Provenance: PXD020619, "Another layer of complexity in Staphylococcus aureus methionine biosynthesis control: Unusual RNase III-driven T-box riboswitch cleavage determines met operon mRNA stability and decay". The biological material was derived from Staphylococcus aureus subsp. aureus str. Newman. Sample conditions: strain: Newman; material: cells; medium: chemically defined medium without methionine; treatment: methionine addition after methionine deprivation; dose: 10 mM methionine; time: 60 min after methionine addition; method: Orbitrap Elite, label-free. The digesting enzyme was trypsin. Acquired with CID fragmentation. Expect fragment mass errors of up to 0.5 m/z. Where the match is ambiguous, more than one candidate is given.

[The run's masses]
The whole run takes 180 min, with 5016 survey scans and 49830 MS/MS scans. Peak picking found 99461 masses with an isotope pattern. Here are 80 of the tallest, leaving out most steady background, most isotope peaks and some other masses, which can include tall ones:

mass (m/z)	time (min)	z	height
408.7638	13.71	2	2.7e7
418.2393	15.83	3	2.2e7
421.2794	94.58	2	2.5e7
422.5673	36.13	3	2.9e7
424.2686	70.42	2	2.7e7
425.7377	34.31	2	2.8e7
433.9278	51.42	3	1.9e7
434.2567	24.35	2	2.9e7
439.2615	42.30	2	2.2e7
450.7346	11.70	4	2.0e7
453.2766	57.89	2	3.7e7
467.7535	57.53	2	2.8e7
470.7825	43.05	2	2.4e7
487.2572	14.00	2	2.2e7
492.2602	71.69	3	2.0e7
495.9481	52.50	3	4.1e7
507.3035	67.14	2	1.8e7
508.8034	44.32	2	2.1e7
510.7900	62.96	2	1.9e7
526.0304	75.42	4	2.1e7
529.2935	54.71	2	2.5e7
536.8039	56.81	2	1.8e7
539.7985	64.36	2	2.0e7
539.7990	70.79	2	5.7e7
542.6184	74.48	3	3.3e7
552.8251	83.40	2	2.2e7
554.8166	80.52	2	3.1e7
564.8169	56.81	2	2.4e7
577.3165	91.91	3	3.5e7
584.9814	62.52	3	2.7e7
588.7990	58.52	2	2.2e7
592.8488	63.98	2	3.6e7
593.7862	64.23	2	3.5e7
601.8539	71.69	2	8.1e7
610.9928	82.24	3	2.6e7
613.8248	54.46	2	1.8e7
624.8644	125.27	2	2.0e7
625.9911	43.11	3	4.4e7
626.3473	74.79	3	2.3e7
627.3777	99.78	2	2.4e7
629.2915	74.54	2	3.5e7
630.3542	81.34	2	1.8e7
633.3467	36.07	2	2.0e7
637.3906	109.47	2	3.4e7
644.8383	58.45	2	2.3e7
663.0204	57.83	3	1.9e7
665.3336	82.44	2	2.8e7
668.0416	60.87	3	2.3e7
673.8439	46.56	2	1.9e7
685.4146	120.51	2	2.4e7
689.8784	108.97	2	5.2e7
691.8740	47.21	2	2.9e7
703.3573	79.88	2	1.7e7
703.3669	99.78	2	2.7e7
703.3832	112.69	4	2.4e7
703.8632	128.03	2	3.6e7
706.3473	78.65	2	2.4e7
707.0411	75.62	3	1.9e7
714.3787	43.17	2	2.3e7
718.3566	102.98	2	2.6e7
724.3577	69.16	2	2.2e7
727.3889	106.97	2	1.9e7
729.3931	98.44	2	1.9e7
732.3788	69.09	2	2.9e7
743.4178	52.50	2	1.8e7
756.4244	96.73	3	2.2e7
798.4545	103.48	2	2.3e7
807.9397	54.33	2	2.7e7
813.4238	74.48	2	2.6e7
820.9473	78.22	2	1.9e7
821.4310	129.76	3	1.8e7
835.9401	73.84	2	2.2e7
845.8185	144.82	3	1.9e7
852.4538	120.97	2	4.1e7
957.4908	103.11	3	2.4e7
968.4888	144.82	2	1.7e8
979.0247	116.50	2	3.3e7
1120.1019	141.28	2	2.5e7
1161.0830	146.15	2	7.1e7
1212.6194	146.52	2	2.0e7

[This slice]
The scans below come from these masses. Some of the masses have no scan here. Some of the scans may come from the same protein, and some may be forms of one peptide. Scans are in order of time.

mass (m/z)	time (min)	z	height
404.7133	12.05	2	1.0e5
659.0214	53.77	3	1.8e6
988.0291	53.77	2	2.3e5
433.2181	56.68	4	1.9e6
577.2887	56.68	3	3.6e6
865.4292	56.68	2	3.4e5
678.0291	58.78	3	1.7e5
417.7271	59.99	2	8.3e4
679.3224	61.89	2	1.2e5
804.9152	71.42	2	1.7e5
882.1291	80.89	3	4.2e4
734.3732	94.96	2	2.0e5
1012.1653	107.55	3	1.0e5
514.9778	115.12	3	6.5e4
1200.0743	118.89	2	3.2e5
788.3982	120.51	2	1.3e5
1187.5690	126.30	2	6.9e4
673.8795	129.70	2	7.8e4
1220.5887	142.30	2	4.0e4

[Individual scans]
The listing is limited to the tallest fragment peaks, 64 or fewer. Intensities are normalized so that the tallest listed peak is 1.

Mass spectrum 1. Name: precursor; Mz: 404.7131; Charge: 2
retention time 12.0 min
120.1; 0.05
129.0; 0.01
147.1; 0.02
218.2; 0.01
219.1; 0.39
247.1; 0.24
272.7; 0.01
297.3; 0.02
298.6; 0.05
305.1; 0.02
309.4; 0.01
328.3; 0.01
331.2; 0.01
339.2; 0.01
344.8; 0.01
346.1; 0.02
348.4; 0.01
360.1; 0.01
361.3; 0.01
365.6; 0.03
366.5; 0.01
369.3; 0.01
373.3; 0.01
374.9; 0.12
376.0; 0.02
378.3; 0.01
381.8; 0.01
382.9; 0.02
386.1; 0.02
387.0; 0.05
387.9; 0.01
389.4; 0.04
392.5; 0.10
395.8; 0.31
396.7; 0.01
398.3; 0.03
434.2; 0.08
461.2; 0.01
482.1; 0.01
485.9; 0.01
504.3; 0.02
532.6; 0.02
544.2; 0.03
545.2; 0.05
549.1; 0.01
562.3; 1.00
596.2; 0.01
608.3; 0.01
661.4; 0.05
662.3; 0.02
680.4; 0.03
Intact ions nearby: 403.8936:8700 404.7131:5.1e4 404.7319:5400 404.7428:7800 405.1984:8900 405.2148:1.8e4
Assignments: y3 +SAK (305.1); y4 +E (434.2); y5 +Q (562.3); y6 +V (661.4); b2 +FV (247.1); b6 (662.3); y5-18 (544.2); y5-17 (545.2); a2 (219.1); precursor-18(2+) (395.8)
Candidate: FVQESAK - very high

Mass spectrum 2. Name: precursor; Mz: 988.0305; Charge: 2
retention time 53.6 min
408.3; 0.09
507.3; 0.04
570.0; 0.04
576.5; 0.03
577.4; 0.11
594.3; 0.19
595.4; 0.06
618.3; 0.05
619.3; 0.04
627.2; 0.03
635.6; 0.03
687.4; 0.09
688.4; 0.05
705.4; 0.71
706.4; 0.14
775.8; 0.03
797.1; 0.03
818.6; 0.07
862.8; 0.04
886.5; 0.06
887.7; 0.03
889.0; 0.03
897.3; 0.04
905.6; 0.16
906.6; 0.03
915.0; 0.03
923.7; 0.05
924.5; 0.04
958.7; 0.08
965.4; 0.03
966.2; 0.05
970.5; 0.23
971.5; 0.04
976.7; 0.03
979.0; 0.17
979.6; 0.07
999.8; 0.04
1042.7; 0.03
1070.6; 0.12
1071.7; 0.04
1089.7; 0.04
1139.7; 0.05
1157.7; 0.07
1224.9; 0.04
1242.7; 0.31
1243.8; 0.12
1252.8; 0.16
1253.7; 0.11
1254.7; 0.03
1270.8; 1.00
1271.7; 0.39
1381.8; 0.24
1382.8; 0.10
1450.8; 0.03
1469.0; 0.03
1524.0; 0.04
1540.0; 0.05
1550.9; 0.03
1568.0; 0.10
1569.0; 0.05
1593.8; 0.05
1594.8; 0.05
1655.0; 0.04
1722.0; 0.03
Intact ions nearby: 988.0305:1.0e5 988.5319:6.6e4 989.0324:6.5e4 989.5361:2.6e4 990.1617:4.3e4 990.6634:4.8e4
Assignments: y4 (408.3); y5 +V (507.3); y7 +PT (705.4); y8 +I (818.6); y9 +S (905.6); y10 +A (976.7); y11 +L (1089.7); y13 +YE (1381.8); y15 +PD (1593.8); y16 +K (1722.0); b5 (594.3); b7 +YE (886.5); b9 +LA (1070.6); b10 +S (1157.7); b11 +I (1270.8); b13 +PT (1469.0); b14 +V (1568.0); b15 +S (1655.0); y7-18 (687.4); y10-18 (958.7); b5-18 (576.5); b5-17 (577.4); b10-18 (1139.7); b11-18 (1252.8); b13-18 (1450.8); b14-17 (1550.9); a9 (1042.7); a11 (1242.7); a14 (1540.0); precursor-18(2+) (979.0); b5 13C (595.4); y7 13C (706.4); y9 13C (906.6); b11 13C (1271.7); y13 13C (1382.8); b14 13C (1569.0); y15 13C (1594.8)
Candidate: RPKPDYELASIPTVSSSK - very high

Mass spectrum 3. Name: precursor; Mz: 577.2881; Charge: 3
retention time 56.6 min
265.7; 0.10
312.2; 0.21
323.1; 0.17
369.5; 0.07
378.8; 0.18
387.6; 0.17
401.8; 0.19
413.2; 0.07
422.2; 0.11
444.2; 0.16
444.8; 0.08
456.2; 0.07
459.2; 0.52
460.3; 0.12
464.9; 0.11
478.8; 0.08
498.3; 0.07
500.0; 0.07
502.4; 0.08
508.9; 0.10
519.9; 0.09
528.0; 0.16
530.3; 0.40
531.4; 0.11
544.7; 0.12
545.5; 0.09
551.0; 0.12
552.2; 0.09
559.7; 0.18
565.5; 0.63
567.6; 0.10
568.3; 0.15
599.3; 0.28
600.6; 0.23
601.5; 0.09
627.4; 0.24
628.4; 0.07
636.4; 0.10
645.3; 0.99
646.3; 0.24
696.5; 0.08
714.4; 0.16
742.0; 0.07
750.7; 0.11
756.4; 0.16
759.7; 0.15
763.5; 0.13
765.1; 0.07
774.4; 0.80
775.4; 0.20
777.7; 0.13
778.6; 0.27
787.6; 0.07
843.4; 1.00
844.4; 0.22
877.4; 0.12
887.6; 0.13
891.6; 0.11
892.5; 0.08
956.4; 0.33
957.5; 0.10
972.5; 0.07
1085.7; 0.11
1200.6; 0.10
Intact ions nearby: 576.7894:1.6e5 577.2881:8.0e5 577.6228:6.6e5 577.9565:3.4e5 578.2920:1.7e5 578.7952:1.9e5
Assignments: y2 +HR (312.2); y3 +F (459.2); y4 +A (530.3); y4(2+) (265.7); y5 +D (645.3); y5(2+) (323.1); y6 +E (774.4); y7 +L (887.6); y7(2+) (444.2); y8(2+) +E (508.9); b4 (498.3); b6 +ES (714.4); b7 +E (843.4); b7(2+) (422.2); b8 +L (956.4); b8(2+) (478.8); b10 +ED (1200.6); b11(2+) +A (636.4); b13(2+) +FH (778.6); y6-18 (756.4); y8-18(2+) (500.0); b6-18 (696.5); b7-18(2+) (413.2); a5 (599.3); y3 13C (460.3); y4 13C (531.4); y5 13C (646.3); y6 13C (775.4); b7 13C (844.4); b8 13C (957.5)
Candidate: IVREESELEDAFHR - very high

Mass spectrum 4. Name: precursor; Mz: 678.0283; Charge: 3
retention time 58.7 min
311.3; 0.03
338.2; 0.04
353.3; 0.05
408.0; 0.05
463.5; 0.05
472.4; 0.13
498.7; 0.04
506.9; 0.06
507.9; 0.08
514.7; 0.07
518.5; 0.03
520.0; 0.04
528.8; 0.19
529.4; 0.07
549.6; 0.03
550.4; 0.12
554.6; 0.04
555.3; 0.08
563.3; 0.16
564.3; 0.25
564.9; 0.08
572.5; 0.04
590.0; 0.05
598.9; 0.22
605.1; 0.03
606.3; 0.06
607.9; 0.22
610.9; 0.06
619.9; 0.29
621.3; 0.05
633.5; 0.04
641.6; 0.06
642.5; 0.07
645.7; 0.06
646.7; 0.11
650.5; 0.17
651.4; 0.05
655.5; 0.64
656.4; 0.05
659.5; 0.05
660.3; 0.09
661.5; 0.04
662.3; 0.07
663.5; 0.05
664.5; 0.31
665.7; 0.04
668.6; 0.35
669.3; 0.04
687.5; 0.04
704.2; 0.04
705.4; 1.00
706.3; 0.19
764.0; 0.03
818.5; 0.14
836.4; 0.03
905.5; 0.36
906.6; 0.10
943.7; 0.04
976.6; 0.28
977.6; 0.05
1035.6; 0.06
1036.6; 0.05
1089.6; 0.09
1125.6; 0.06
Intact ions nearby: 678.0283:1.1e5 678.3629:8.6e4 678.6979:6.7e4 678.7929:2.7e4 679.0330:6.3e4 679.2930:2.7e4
Compared with scan 2, this peptide measures about 57.02 Da heavier. The peaks in common include scan 2's y7, y8, y9, y10 and y11.
Assignments: y7 (705.4); y8 +I (818.5); y9 +S (905.5); y10 +A (976.6); y11 +L (1089.6); b2 +(+57.02)-RP (311.3); b7(2+) (472.4); b8(2+) +L (528.8); b9(2+) +A (564.3); b10(2+) +S (607.9); b11(2+) +I (664.5); y7-18 (687.5); b10-18(2+) (598.9); b11-18(2+) (655.5); y7 13C (706.3); y9 13C (906.6); y10 13C (977.6)
Candidate: (+57.02)-RPKPDYELASIPTVSSSK - low; alternatively RPK(+57.02)PDYELASIPTVSSSK - very low

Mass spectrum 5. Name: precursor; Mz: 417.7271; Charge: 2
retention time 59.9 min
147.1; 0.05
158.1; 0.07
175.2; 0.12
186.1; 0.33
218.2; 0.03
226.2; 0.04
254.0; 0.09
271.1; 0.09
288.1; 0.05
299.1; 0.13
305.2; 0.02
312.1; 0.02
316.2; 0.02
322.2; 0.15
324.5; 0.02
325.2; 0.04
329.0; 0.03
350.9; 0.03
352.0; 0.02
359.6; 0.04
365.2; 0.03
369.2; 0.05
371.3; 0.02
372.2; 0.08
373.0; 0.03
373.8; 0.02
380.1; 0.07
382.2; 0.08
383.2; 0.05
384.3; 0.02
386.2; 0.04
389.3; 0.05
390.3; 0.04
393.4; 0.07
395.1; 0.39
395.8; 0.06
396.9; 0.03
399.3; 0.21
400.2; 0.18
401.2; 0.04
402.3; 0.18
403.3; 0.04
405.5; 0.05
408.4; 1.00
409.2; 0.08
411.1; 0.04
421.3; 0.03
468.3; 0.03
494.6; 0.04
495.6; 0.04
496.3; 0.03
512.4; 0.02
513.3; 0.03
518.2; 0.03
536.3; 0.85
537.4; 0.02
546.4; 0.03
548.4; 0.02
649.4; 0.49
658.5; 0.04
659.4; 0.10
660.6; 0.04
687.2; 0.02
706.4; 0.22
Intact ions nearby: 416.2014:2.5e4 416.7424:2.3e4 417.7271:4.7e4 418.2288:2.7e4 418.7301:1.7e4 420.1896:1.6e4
Assignments: y1 +R (175.2); y2 +F (322.2); y3 +V (421.3); y4 +D (536.3); y5 +I (649.4); y6 +G (706.4); b2 +(+57.02)-AG (186.1); b3 +I (299.1); b5 +DV (513.3); y2-17 (305.2); y4-18 (518.2); a3 (271.1); precursor-18(2+) (408.4); y4 13C (537.4)
Candidate: (+57.02)-AGIDVFR - moderate

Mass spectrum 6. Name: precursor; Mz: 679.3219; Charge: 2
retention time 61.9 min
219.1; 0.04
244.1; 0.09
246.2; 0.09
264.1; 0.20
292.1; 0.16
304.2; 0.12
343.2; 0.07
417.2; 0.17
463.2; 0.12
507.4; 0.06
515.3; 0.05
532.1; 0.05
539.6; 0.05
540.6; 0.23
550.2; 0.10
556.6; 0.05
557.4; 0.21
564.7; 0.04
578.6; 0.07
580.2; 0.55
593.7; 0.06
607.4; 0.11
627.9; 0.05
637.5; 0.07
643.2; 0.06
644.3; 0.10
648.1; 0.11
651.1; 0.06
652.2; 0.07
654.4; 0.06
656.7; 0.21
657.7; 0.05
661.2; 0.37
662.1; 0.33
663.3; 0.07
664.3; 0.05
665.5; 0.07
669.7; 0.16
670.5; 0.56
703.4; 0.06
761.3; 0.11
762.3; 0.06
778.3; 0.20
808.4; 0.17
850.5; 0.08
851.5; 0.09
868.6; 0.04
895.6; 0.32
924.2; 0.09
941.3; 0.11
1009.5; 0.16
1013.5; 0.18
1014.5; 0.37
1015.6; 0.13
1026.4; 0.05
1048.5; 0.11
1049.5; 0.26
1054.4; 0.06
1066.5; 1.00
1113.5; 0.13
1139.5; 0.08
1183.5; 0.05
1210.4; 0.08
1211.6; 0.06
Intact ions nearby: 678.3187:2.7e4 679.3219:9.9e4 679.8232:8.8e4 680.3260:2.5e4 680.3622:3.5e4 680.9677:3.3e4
Assignments: y2 +ER (304.2); y3 +I (417.2); y4 +Y (580.2); y6 +EV (808.4); y7 +S (895.6); y8 +N (1009.5); y9 +G (1066.5); y10(2+) +F (607.4); b2 +(+57.02)-SF (292.1); b4 +GN (463.2); b5 +S (550.2); b7 +EV (778.3); b8 +Y (941.3); b9 +I (1054.4); b10 +E (1183.5); y9-18 (1048.5); y9-17 (1049.5); b5-18 (532.1); b6-18 (661.2); b7-17 (761.3); a2 (264.1); precursor-18(2+) (670.5); b7-17 13C (762.3)
Candidate: (+57.02)-SFGNSEVYIER - moderate

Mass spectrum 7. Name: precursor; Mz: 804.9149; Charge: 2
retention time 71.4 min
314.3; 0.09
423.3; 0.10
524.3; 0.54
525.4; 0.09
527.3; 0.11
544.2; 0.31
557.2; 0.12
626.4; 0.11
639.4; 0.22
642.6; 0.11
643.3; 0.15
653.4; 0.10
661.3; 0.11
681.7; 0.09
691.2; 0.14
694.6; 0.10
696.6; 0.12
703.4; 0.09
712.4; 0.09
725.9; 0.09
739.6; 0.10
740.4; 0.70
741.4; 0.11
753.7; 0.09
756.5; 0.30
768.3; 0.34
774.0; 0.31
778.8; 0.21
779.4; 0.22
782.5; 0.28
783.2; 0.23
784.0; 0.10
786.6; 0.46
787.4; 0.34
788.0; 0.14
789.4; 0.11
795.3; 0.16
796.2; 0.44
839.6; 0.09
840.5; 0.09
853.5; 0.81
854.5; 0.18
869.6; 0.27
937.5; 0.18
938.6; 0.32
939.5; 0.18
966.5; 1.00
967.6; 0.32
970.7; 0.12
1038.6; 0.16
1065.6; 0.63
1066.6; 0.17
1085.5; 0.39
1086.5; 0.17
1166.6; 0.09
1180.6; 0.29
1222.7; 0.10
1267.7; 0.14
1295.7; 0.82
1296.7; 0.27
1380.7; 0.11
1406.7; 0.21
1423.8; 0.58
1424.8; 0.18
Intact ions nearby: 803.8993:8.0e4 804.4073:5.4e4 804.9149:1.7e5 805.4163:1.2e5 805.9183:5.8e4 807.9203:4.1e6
Assignments: y3 +TFR (423.3); y4 +T (524.3); y5 +D (639.4); y6 +T (740.4); y7 +L (853.5); y8 +L (966.5); y9 +V (1065.6); y10 +D (1180.6); y11 +D (1295.7); y12 +Q (1423.8); y12(2+) (712.4); b2 +(+57.02)-KQ (314.3); b4 +DD (544.2); b5 +V (643.3); b6 +L (756.5); b7 +L (869.6); b8 +T (970.7); b9 +D (1085.5); b4-17 (527.3); b5-17 (626.4); y12-17 or a12 (1406.7); precursor-18(2+) (796.2); y4 13C (525.4); y6 13C (741.4); y7 13C (854.5); y8 13C (967.6); y9 13C (1066.6); b9 13C (1086.5); y11 13C (1296.7); y12 13C (1424.8)
Candidate: (+57.02)-KQDDVLLTDTTFR - moderate; alternatively K(+57.02)QDDVLLTDTTFR - very low

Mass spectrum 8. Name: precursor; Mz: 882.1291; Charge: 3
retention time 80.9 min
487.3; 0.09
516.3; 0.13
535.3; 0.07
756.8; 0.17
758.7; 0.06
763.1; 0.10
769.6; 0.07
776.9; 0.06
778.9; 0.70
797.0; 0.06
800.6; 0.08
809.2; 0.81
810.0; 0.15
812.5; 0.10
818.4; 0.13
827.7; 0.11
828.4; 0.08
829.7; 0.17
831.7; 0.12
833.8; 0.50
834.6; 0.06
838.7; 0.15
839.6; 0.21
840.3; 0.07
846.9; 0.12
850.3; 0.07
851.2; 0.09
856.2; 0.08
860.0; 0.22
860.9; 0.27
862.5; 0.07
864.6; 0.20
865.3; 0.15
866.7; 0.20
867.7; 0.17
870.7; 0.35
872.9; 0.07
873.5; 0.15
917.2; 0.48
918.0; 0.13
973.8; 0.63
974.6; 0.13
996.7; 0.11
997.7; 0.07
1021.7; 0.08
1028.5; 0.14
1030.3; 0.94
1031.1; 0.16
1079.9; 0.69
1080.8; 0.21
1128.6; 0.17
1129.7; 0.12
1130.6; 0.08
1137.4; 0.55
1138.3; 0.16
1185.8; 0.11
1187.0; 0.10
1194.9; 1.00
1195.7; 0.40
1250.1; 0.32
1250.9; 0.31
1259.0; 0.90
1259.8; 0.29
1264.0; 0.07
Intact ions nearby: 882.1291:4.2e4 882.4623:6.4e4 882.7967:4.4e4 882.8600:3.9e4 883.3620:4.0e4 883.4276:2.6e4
Assignments: y9 (996.7); y14(2+) (809.2); y15(2+) +D (866.7); y16(2+) +T (917.2); y17(2+) +L (973.8); y18(2+) +L (1030.3); y19(2+) +V (1079.9); y20(2+) +D (1137.4); y21(2+) +D (1194.9); y21(3+) (797.0); y22(2+) +Q (1259.0); y22(3+) (839.6); b4 (487.3); b7 +VLL (812.5); b9 +TD (1028.5); b15(2+) (860.9); y9 13C (997.7)
Candidate: KQDDVLLTDTTFRDAHQSLLATR - very high

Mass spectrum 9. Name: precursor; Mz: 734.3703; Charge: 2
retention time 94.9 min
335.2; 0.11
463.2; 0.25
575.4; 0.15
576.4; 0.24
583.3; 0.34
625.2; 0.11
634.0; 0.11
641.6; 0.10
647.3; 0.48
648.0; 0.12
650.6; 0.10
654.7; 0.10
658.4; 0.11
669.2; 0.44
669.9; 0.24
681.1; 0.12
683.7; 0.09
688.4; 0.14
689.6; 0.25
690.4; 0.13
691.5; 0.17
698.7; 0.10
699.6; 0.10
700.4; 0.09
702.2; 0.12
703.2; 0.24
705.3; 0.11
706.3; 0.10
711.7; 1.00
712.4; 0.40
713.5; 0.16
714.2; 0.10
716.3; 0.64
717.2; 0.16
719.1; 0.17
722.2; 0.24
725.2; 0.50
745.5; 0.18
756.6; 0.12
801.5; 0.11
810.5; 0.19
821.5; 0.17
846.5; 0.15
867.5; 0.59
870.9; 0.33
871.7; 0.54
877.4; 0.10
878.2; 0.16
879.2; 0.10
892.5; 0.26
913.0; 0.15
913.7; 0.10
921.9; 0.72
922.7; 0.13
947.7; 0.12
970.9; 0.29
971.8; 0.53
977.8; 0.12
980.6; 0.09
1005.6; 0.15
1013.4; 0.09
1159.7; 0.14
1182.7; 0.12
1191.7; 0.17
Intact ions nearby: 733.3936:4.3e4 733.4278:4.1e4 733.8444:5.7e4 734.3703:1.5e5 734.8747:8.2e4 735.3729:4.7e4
Assignments: y2 +C(+57.02)R (335.2); y3 +Q (463.2); y4 +I (576.4); y5 +A (647.3); y6 +Y (810.5); y7 +G (867.5); y8 +L (980.6); y10 +TT (1182.7); b6 (658.4); b7 +Y (821.5); b8 +A (892.5); b9 +I (1005.6); precursor-18(2+) (725.2)
Candidate: (+57.02)-DITTLGYAIQC(+57.02)R - moderate; alternatively D(+57.02)ITTLGYAIQC(+57.02)R - very low

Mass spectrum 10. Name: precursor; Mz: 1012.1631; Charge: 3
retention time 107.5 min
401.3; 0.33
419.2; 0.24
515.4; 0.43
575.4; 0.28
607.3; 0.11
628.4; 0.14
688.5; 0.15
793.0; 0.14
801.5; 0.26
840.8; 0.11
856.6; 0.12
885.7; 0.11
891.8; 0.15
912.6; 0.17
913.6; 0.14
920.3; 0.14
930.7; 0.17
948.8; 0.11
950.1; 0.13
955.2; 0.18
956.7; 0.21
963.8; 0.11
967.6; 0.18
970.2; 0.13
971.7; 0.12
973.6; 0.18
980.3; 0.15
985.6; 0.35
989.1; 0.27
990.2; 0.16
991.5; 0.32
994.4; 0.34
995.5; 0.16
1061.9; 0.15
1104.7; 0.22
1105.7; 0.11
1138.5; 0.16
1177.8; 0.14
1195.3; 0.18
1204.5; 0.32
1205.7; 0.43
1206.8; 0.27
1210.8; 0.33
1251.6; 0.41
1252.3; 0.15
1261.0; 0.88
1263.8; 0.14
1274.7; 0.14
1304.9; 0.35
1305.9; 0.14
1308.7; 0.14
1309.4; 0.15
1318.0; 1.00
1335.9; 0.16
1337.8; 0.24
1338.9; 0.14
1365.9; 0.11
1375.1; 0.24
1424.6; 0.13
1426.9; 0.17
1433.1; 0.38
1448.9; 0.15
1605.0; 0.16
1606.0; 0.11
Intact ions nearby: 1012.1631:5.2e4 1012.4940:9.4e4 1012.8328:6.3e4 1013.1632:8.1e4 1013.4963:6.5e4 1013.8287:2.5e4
Assignments: y3 +PER (401.3); y4 +N (515.4); y5 +L (628.4); y7 +DI (856.6); y10 +YTG (1177.8); y11 +C(+57.02) (1337.8); y26(2+) (1433.1); b9 (912.6); b12 +GKI (1210.8); b14 +SE (1426.9); b16(2+) +GT (793.0); b23(2+) (1204.5); b24(2+) +L (1261.0); b25(2+) +N (1318.0); b23-18(2+) (1195.3); b25-18(2+) (1308.7); b20(2+) or y19(2+) (1061.9); y11 13C (1338.9)
Candidate: VANEAVQEAGKISEGTIC(+57.02)YTGDILNPER - high

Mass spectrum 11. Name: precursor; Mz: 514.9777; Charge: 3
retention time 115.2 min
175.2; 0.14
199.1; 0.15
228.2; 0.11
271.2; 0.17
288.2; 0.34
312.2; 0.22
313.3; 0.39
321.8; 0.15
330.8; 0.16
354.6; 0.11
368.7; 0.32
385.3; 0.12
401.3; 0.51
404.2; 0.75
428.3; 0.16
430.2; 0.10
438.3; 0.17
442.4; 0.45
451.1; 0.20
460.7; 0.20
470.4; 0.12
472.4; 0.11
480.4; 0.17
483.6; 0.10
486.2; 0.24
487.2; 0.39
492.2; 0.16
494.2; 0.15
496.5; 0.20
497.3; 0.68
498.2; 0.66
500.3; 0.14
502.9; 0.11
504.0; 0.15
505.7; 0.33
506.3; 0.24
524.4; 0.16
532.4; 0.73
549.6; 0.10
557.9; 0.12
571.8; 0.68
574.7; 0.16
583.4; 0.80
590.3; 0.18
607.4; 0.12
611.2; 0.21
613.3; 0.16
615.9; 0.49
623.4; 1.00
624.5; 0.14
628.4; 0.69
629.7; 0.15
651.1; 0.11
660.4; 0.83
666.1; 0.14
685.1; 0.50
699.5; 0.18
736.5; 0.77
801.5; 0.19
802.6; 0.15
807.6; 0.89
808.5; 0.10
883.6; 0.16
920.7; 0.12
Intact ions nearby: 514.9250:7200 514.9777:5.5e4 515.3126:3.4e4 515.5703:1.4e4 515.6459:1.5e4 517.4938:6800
Assignments: y1 +R (175.2); y2 +L (288.2); y3 +L (401.3); y4 +M (532.4); y5 +Q (660.4); y5(2+) (330.8); y6 +F (807.6); y6(2+) (404.2); y7 +L (920.7); y10(2+) +PNV (615.9); b3 +KAI (313.3); b5 +PN (524.4); b6 +V (623.4); b6(2+) (312.2); b7 +L (736.5); b7(2+) (368.7); b8 +F (883.6); b8(2+) (442.4); b10(2+) +QM (571.8); b11(2+) +L (628.4); b12(2+) +L (685.1); y2-17 (271.2); b9(2+) or b5-18 (506.3); b6 13C (624.5); y6 13C (808.5)
Candidate: KAIPNVLFQMLLR - very high

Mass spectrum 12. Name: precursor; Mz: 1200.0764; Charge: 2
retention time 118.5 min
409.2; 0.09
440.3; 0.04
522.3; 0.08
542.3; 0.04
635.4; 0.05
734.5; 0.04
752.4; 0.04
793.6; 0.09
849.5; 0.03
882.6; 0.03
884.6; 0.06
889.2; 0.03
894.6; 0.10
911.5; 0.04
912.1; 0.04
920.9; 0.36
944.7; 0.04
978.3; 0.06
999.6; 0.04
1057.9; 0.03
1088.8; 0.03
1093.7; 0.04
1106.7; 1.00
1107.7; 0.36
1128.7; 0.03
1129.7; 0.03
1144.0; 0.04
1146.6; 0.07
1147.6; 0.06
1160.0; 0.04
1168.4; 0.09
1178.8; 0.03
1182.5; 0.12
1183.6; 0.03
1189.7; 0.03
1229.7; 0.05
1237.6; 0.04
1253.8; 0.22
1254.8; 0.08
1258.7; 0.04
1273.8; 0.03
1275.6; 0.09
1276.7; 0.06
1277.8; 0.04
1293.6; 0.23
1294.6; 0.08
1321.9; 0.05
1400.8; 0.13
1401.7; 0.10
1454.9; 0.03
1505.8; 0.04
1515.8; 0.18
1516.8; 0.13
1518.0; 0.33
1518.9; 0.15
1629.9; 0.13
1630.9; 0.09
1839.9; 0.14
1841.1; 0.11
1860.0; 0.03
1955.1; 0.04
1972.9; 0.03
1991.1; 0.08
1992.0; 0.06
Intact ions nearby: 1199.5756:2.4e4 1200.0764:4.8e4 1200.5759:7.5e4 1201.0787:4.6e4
Assignments: y3 +AYR (409.2); y4 +I (522.3); y5 +I (635.4); y7 +GT (793.6); y8 +T (894.6); y10 +PD (1106.7); y11 +M(+15.99) (1253.8); y12 +F (1400.8); y13 +D (1515.8); y14 +N (1629.9); y16 +PL (1839.9); y16(2+) (920.9); y17 +D (1955.1); y17(2+) (978.3); b8 (884.6); b9 +D (999.6); b10 +F (1146.6); b11 +M(+15.99) (1293.6); b13 +PD (1505.8); b18 (1991.1); y10-18 (1088.8); y16-18(2+) (911.5); b5-18 (542.3); b7-18 (752.4); b10-18 (1128.7); b10-17 (1129.7); b11-18 (1275.6); b17-18 (1860.0); b18-18 (1972.9); y10 13C (1107.7); b10 13C (1147.6); y11 13C (1254.8); b11 13C (1294.6); y12 13C (1401.7); y13 13C (1516.8); y14 13C (1630.9); y16 13C (1841.1); b18 13C (1992.0)
Candidate: ITTEDPLNDFM(+15.99)PDTGTIIAYR - very high

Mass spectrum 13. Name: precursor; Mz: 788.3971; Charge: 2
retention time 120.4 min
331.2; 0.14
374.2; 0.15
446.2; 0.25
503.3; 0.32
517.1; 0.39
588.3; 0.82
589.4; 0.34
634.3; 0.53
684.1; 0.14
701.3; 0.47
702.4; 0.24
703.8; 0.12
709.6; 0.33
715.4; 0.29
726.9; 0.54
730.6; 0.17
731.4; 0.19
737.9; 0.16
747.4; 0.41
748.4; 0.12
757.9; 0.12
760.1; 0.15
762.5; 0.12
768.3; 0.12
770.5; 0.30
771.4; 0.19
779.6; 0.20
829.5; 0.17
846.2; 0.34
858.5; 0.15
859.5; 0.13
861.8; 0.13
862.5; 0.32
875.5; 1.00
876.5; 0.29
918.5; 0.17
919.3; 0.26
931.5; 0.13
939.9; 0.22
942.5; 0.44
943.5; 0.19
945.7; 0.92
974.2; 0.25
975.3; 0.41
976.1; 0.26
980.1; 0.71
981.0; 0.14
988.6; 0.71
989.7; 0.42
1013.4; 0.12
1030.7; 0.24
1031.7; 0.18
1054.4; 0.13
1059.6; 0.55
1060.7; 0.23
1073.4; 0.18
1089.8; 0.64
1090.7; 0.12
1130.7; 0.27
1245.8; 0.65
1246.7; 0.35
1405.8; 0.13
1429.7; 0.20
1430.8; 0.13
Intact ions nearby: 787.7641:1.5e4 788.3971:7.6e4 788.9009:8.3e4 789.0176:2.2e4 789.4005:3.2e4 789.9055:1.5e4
Assignments: y3 +NIK (374.2); y4 +E (503.3); y5 +M (634.3); y6 +L (747.4); y7 +Q (875.5); y8 +I (988.6); y9 +A (1059.6); y10 +A (1130.7); y11 +D (1245.8); y12 +C(+57.02) (1405.8); b2 +(+57.02)-IC(+57.02) (331.2); b3 +D (446.2); b4 +A (517.1); b5 +A (588.3); b6 +I (701.3); b7 +Q (829.5); b8 +L (942.5); b12 (1429.7); y7-17 (858.5); precursor-18(2+) (779.6); b5 13C (589.4); b6 13C (702.4); y6 13C (748.4); y7 13C (876.5); b8 13C (943.5); y8 13C (989.7); y9 13C (1060.7); y11 13C (1246.7); b12 13C (1430.8)
Candidate: (+57.02)-IC(+57.02)DAAIQLMENIK - high

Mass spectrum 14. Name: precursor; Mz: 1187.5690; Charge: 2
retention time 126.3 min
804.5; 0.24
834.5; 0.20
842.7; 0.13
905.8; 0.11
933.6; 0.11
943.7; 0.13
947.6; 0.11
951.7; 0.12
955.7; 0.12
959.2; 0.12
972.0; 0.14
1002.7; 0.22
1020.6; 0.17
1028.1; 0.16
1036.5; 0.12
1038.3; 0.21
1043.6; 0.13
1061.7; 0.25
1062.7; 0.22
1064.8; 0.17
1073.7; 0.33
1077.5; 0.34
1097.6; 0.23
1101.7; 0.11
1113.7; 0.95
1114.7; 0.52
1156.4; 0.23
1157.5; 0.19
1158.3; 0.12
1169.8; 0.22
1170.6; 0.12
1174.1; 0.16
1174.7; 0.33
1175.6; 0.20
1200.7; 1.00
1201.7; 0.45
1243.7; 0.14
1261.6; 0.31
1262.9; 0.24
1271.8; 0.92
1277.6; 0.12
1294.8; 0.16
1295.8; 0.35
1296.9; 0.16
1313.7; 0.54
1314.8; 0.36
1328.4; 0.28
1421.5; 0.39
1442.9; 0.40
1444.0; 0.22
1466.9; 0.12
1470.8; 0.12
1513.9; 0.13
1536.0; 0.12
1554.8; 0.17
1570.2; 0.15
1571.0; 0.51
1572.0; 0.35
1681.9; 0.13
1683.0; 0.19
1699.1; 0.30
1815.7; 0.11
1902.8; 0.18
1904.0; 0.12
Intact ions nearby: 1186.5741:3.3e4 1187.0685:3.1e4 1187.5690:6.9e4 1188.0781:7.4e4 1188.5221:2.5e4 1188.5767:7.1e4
Assignments: y9 (1113.7); y10 +S (1200.7); y11 +I (1313.7); y12 +E (1442.9); y13 +A (1513.9); y14 +G (1571.0); y15 +Q (1699.1); y19(2+) (1038.3); y20(2+) +A (1073.7); b8 (804.5); b11 +GAE (1061.7); b12 +I (1174.7); b13 +S (1261.6); y15-17 (1681.9); b11-18 (1043.6); b13-18 (1243.7); b16-18 (1683.0); y9 13C (1114.7); b12 13C (1175.6); y10 13C (1201.7); y11 13C (1314.8); y12 13C (1444.0); y14 13C (1572.0)
Candidate: LDAGDGFQGAEISP(+15.99)YYDSLLVK - very low

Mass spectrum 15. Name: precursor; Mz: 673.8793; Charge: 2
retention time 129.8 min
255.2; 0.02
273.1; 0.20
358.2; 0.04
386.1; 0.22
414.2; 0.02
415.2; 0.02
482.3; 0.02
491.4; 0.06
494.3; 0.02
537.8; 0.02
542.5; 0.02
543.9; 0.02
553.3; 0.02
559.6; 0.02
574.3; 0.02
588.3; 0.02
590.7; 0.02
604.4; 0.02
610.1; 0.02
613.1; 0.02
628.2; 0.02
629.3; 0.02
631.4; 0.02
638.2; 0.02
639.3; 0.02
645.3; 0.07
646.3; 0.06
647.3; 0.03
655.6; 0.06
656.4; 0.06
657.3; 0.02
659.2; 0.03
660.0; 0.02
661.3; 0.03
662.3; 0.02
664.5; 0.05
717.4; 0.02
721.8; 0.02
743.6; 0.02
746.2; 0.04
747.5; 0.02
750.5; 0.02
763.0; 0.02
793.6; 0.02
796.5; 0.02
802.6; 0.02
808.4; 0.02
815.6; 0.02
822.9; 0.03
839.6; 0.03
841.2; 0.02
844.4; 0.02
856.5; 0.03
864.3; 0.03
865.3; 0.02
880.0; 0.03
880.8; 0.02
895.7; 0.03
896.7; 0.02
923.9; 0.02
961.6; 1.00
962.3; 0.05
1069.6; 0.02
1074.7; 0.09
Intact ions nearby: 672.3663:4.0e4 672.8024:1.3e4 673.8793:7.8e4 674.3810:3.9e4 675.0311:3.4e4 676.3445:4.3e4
Assignments: y4 (491.4); y5 +I (604.4); y8 +PFL (961.6); y9 +I (1074.7); b2 +(+57.02)-TN (273.1); b3 +I (386.1); b7 (856.5); a3 (358.2)
Candidate: (+57.02)-TNIPFLINVMK - moderate

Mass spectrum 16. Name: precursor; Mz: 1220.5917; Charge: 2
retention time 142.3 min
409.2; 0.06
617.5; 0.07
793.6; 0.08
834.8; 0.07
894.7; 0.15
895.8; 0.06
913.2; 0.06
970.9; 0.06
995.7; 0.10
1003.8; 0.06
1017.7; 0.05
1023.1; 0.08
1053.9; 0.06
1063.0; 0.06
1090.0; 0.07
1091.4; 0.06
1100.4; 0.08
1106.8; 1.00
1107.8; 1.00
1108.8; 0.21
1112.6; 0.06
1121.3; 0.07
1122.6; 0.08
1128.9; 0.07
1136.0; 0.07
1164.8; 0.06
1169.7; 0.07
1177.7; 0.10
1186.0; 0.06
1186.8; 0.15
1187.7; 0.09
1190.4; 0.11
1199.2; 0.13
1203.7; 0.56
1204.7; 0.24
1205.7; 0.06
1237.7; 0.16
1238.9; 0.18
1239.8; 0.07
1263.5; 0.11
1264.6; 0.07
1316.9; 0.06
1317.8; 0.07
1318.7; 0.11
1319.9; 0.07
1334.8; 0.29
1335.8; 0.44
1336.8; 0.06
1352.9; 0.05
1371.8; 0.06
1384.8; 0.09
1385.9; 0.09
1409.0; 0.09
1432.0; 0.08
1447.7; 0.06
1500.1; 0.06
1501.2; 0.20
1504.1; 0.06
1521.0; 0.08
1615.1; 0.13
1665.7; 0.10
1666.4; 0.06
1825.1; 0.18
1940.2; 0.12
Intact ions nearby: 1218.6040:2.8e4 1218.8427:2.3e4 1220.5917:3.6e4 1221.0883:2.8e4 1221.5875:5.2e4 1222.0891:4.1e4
Relative to scan 12, this peptide measures about 41.03 Da heavier. The peaks in common include scan 12's y3, y7, y8 and y10. Moved by the same mass: scan 12's b11 to 1334.8.
Assignments: y3 +AYR (409.2); y7 (793.6); y8 +T (894.7); y10 +PD (1106.8); y11 +M (1237.7); y12 +F (1384.8); b10 (1203.7); b11 +M (1334.8); b10-17 (1186.8); b11-17 (1317.8); y8 13C (895.8); b10-17 13C (1187.7); b10 13C (1204.7); y12 13C (1385.9)
Candidate: (+57.02)-ITTEDPLNDFMPDTGTIIAYR - low; alternatively ITTED(+57.02)PLNDFMPDTGTIIAYR - very low; alternatively ITTE(+57.02)DPLNDFMPDTGTIIAYR - very low

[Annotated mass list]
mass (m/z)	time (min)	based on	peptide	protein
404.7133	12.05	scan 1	FVQESAK	pycA
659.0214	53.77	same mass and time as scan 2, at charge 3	RPKPDYELASIPTVSSSK	pycA
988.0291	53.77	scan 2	RPKPDYELASIPTVSSSK	pycA
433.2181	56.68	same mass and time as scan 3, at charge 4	IVREESELEDAFHR	pycA
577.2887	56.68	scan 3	IVREESELEDAFHR	pycA
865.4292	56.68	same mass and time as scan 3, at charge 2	IVREESELEDAFHR	pycA
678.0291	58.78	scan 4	(+57.02)-RPKPDYELASIPTVSSSK (uncertain)	pycA, if the peptide is right
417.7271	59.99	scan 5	(+57.02)-AGIDVFR (uncertain)	pycA, if the peptide is right
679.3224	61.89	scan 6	(+57.02)-SFGNSEVYIER (uncertain)	pycA, if the peptide is right
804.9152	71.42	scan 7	(+57.02)-KQDDVLLTDTTFR (site uncertain)	pycA
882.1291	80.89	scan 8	KQDDVLLTDTTFRDAHQSLLATR	pycA
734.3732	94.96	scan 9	(+57.02)-DITTLGYAIQC(+57.02)R (site uncertain)	pycA
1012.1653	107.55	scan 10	VANEAVQEAGKISEGTIC(+57.02)YTGDILNPER	pycA
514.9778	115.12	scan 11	KAIPNVLFQMLLR	pycA
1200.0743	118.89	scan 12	ITTEDPLNDFM(+15.99)PDTGTIIAYR	pycA
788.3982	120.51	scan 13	(+57.02)-IC(+57.02)DAAIQLMENIK	pycA
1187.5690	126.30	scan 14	LDAGDGFQGAEISP(+15.99)YYDSLLVK (only a guess)	pycA, if the peptide is right
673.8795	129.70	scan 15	(+57.02)-TNIPFLINVMK (uncertain)	pycA, if the peptide is right
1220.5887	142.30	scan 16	(+57.02)-ITTEDPLNDFMPDTGTIIAYR (uncertain)	pycA, if the peptide is right

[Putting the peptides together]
- Scans 1, 2, 3, 7, 8, 9, 10, 11, 12 and 13: 10 peptides of Pyruvate carboxylase (pycA, A0A0H3JRU9). These scans cover residues 173-186, 258-270, 335-367, 487-504, 529-551, 602-614, 632-638 and 658-685 of its 1150 residues. Scans 4, 5, 6, 14, 15 and 16 may belong here too.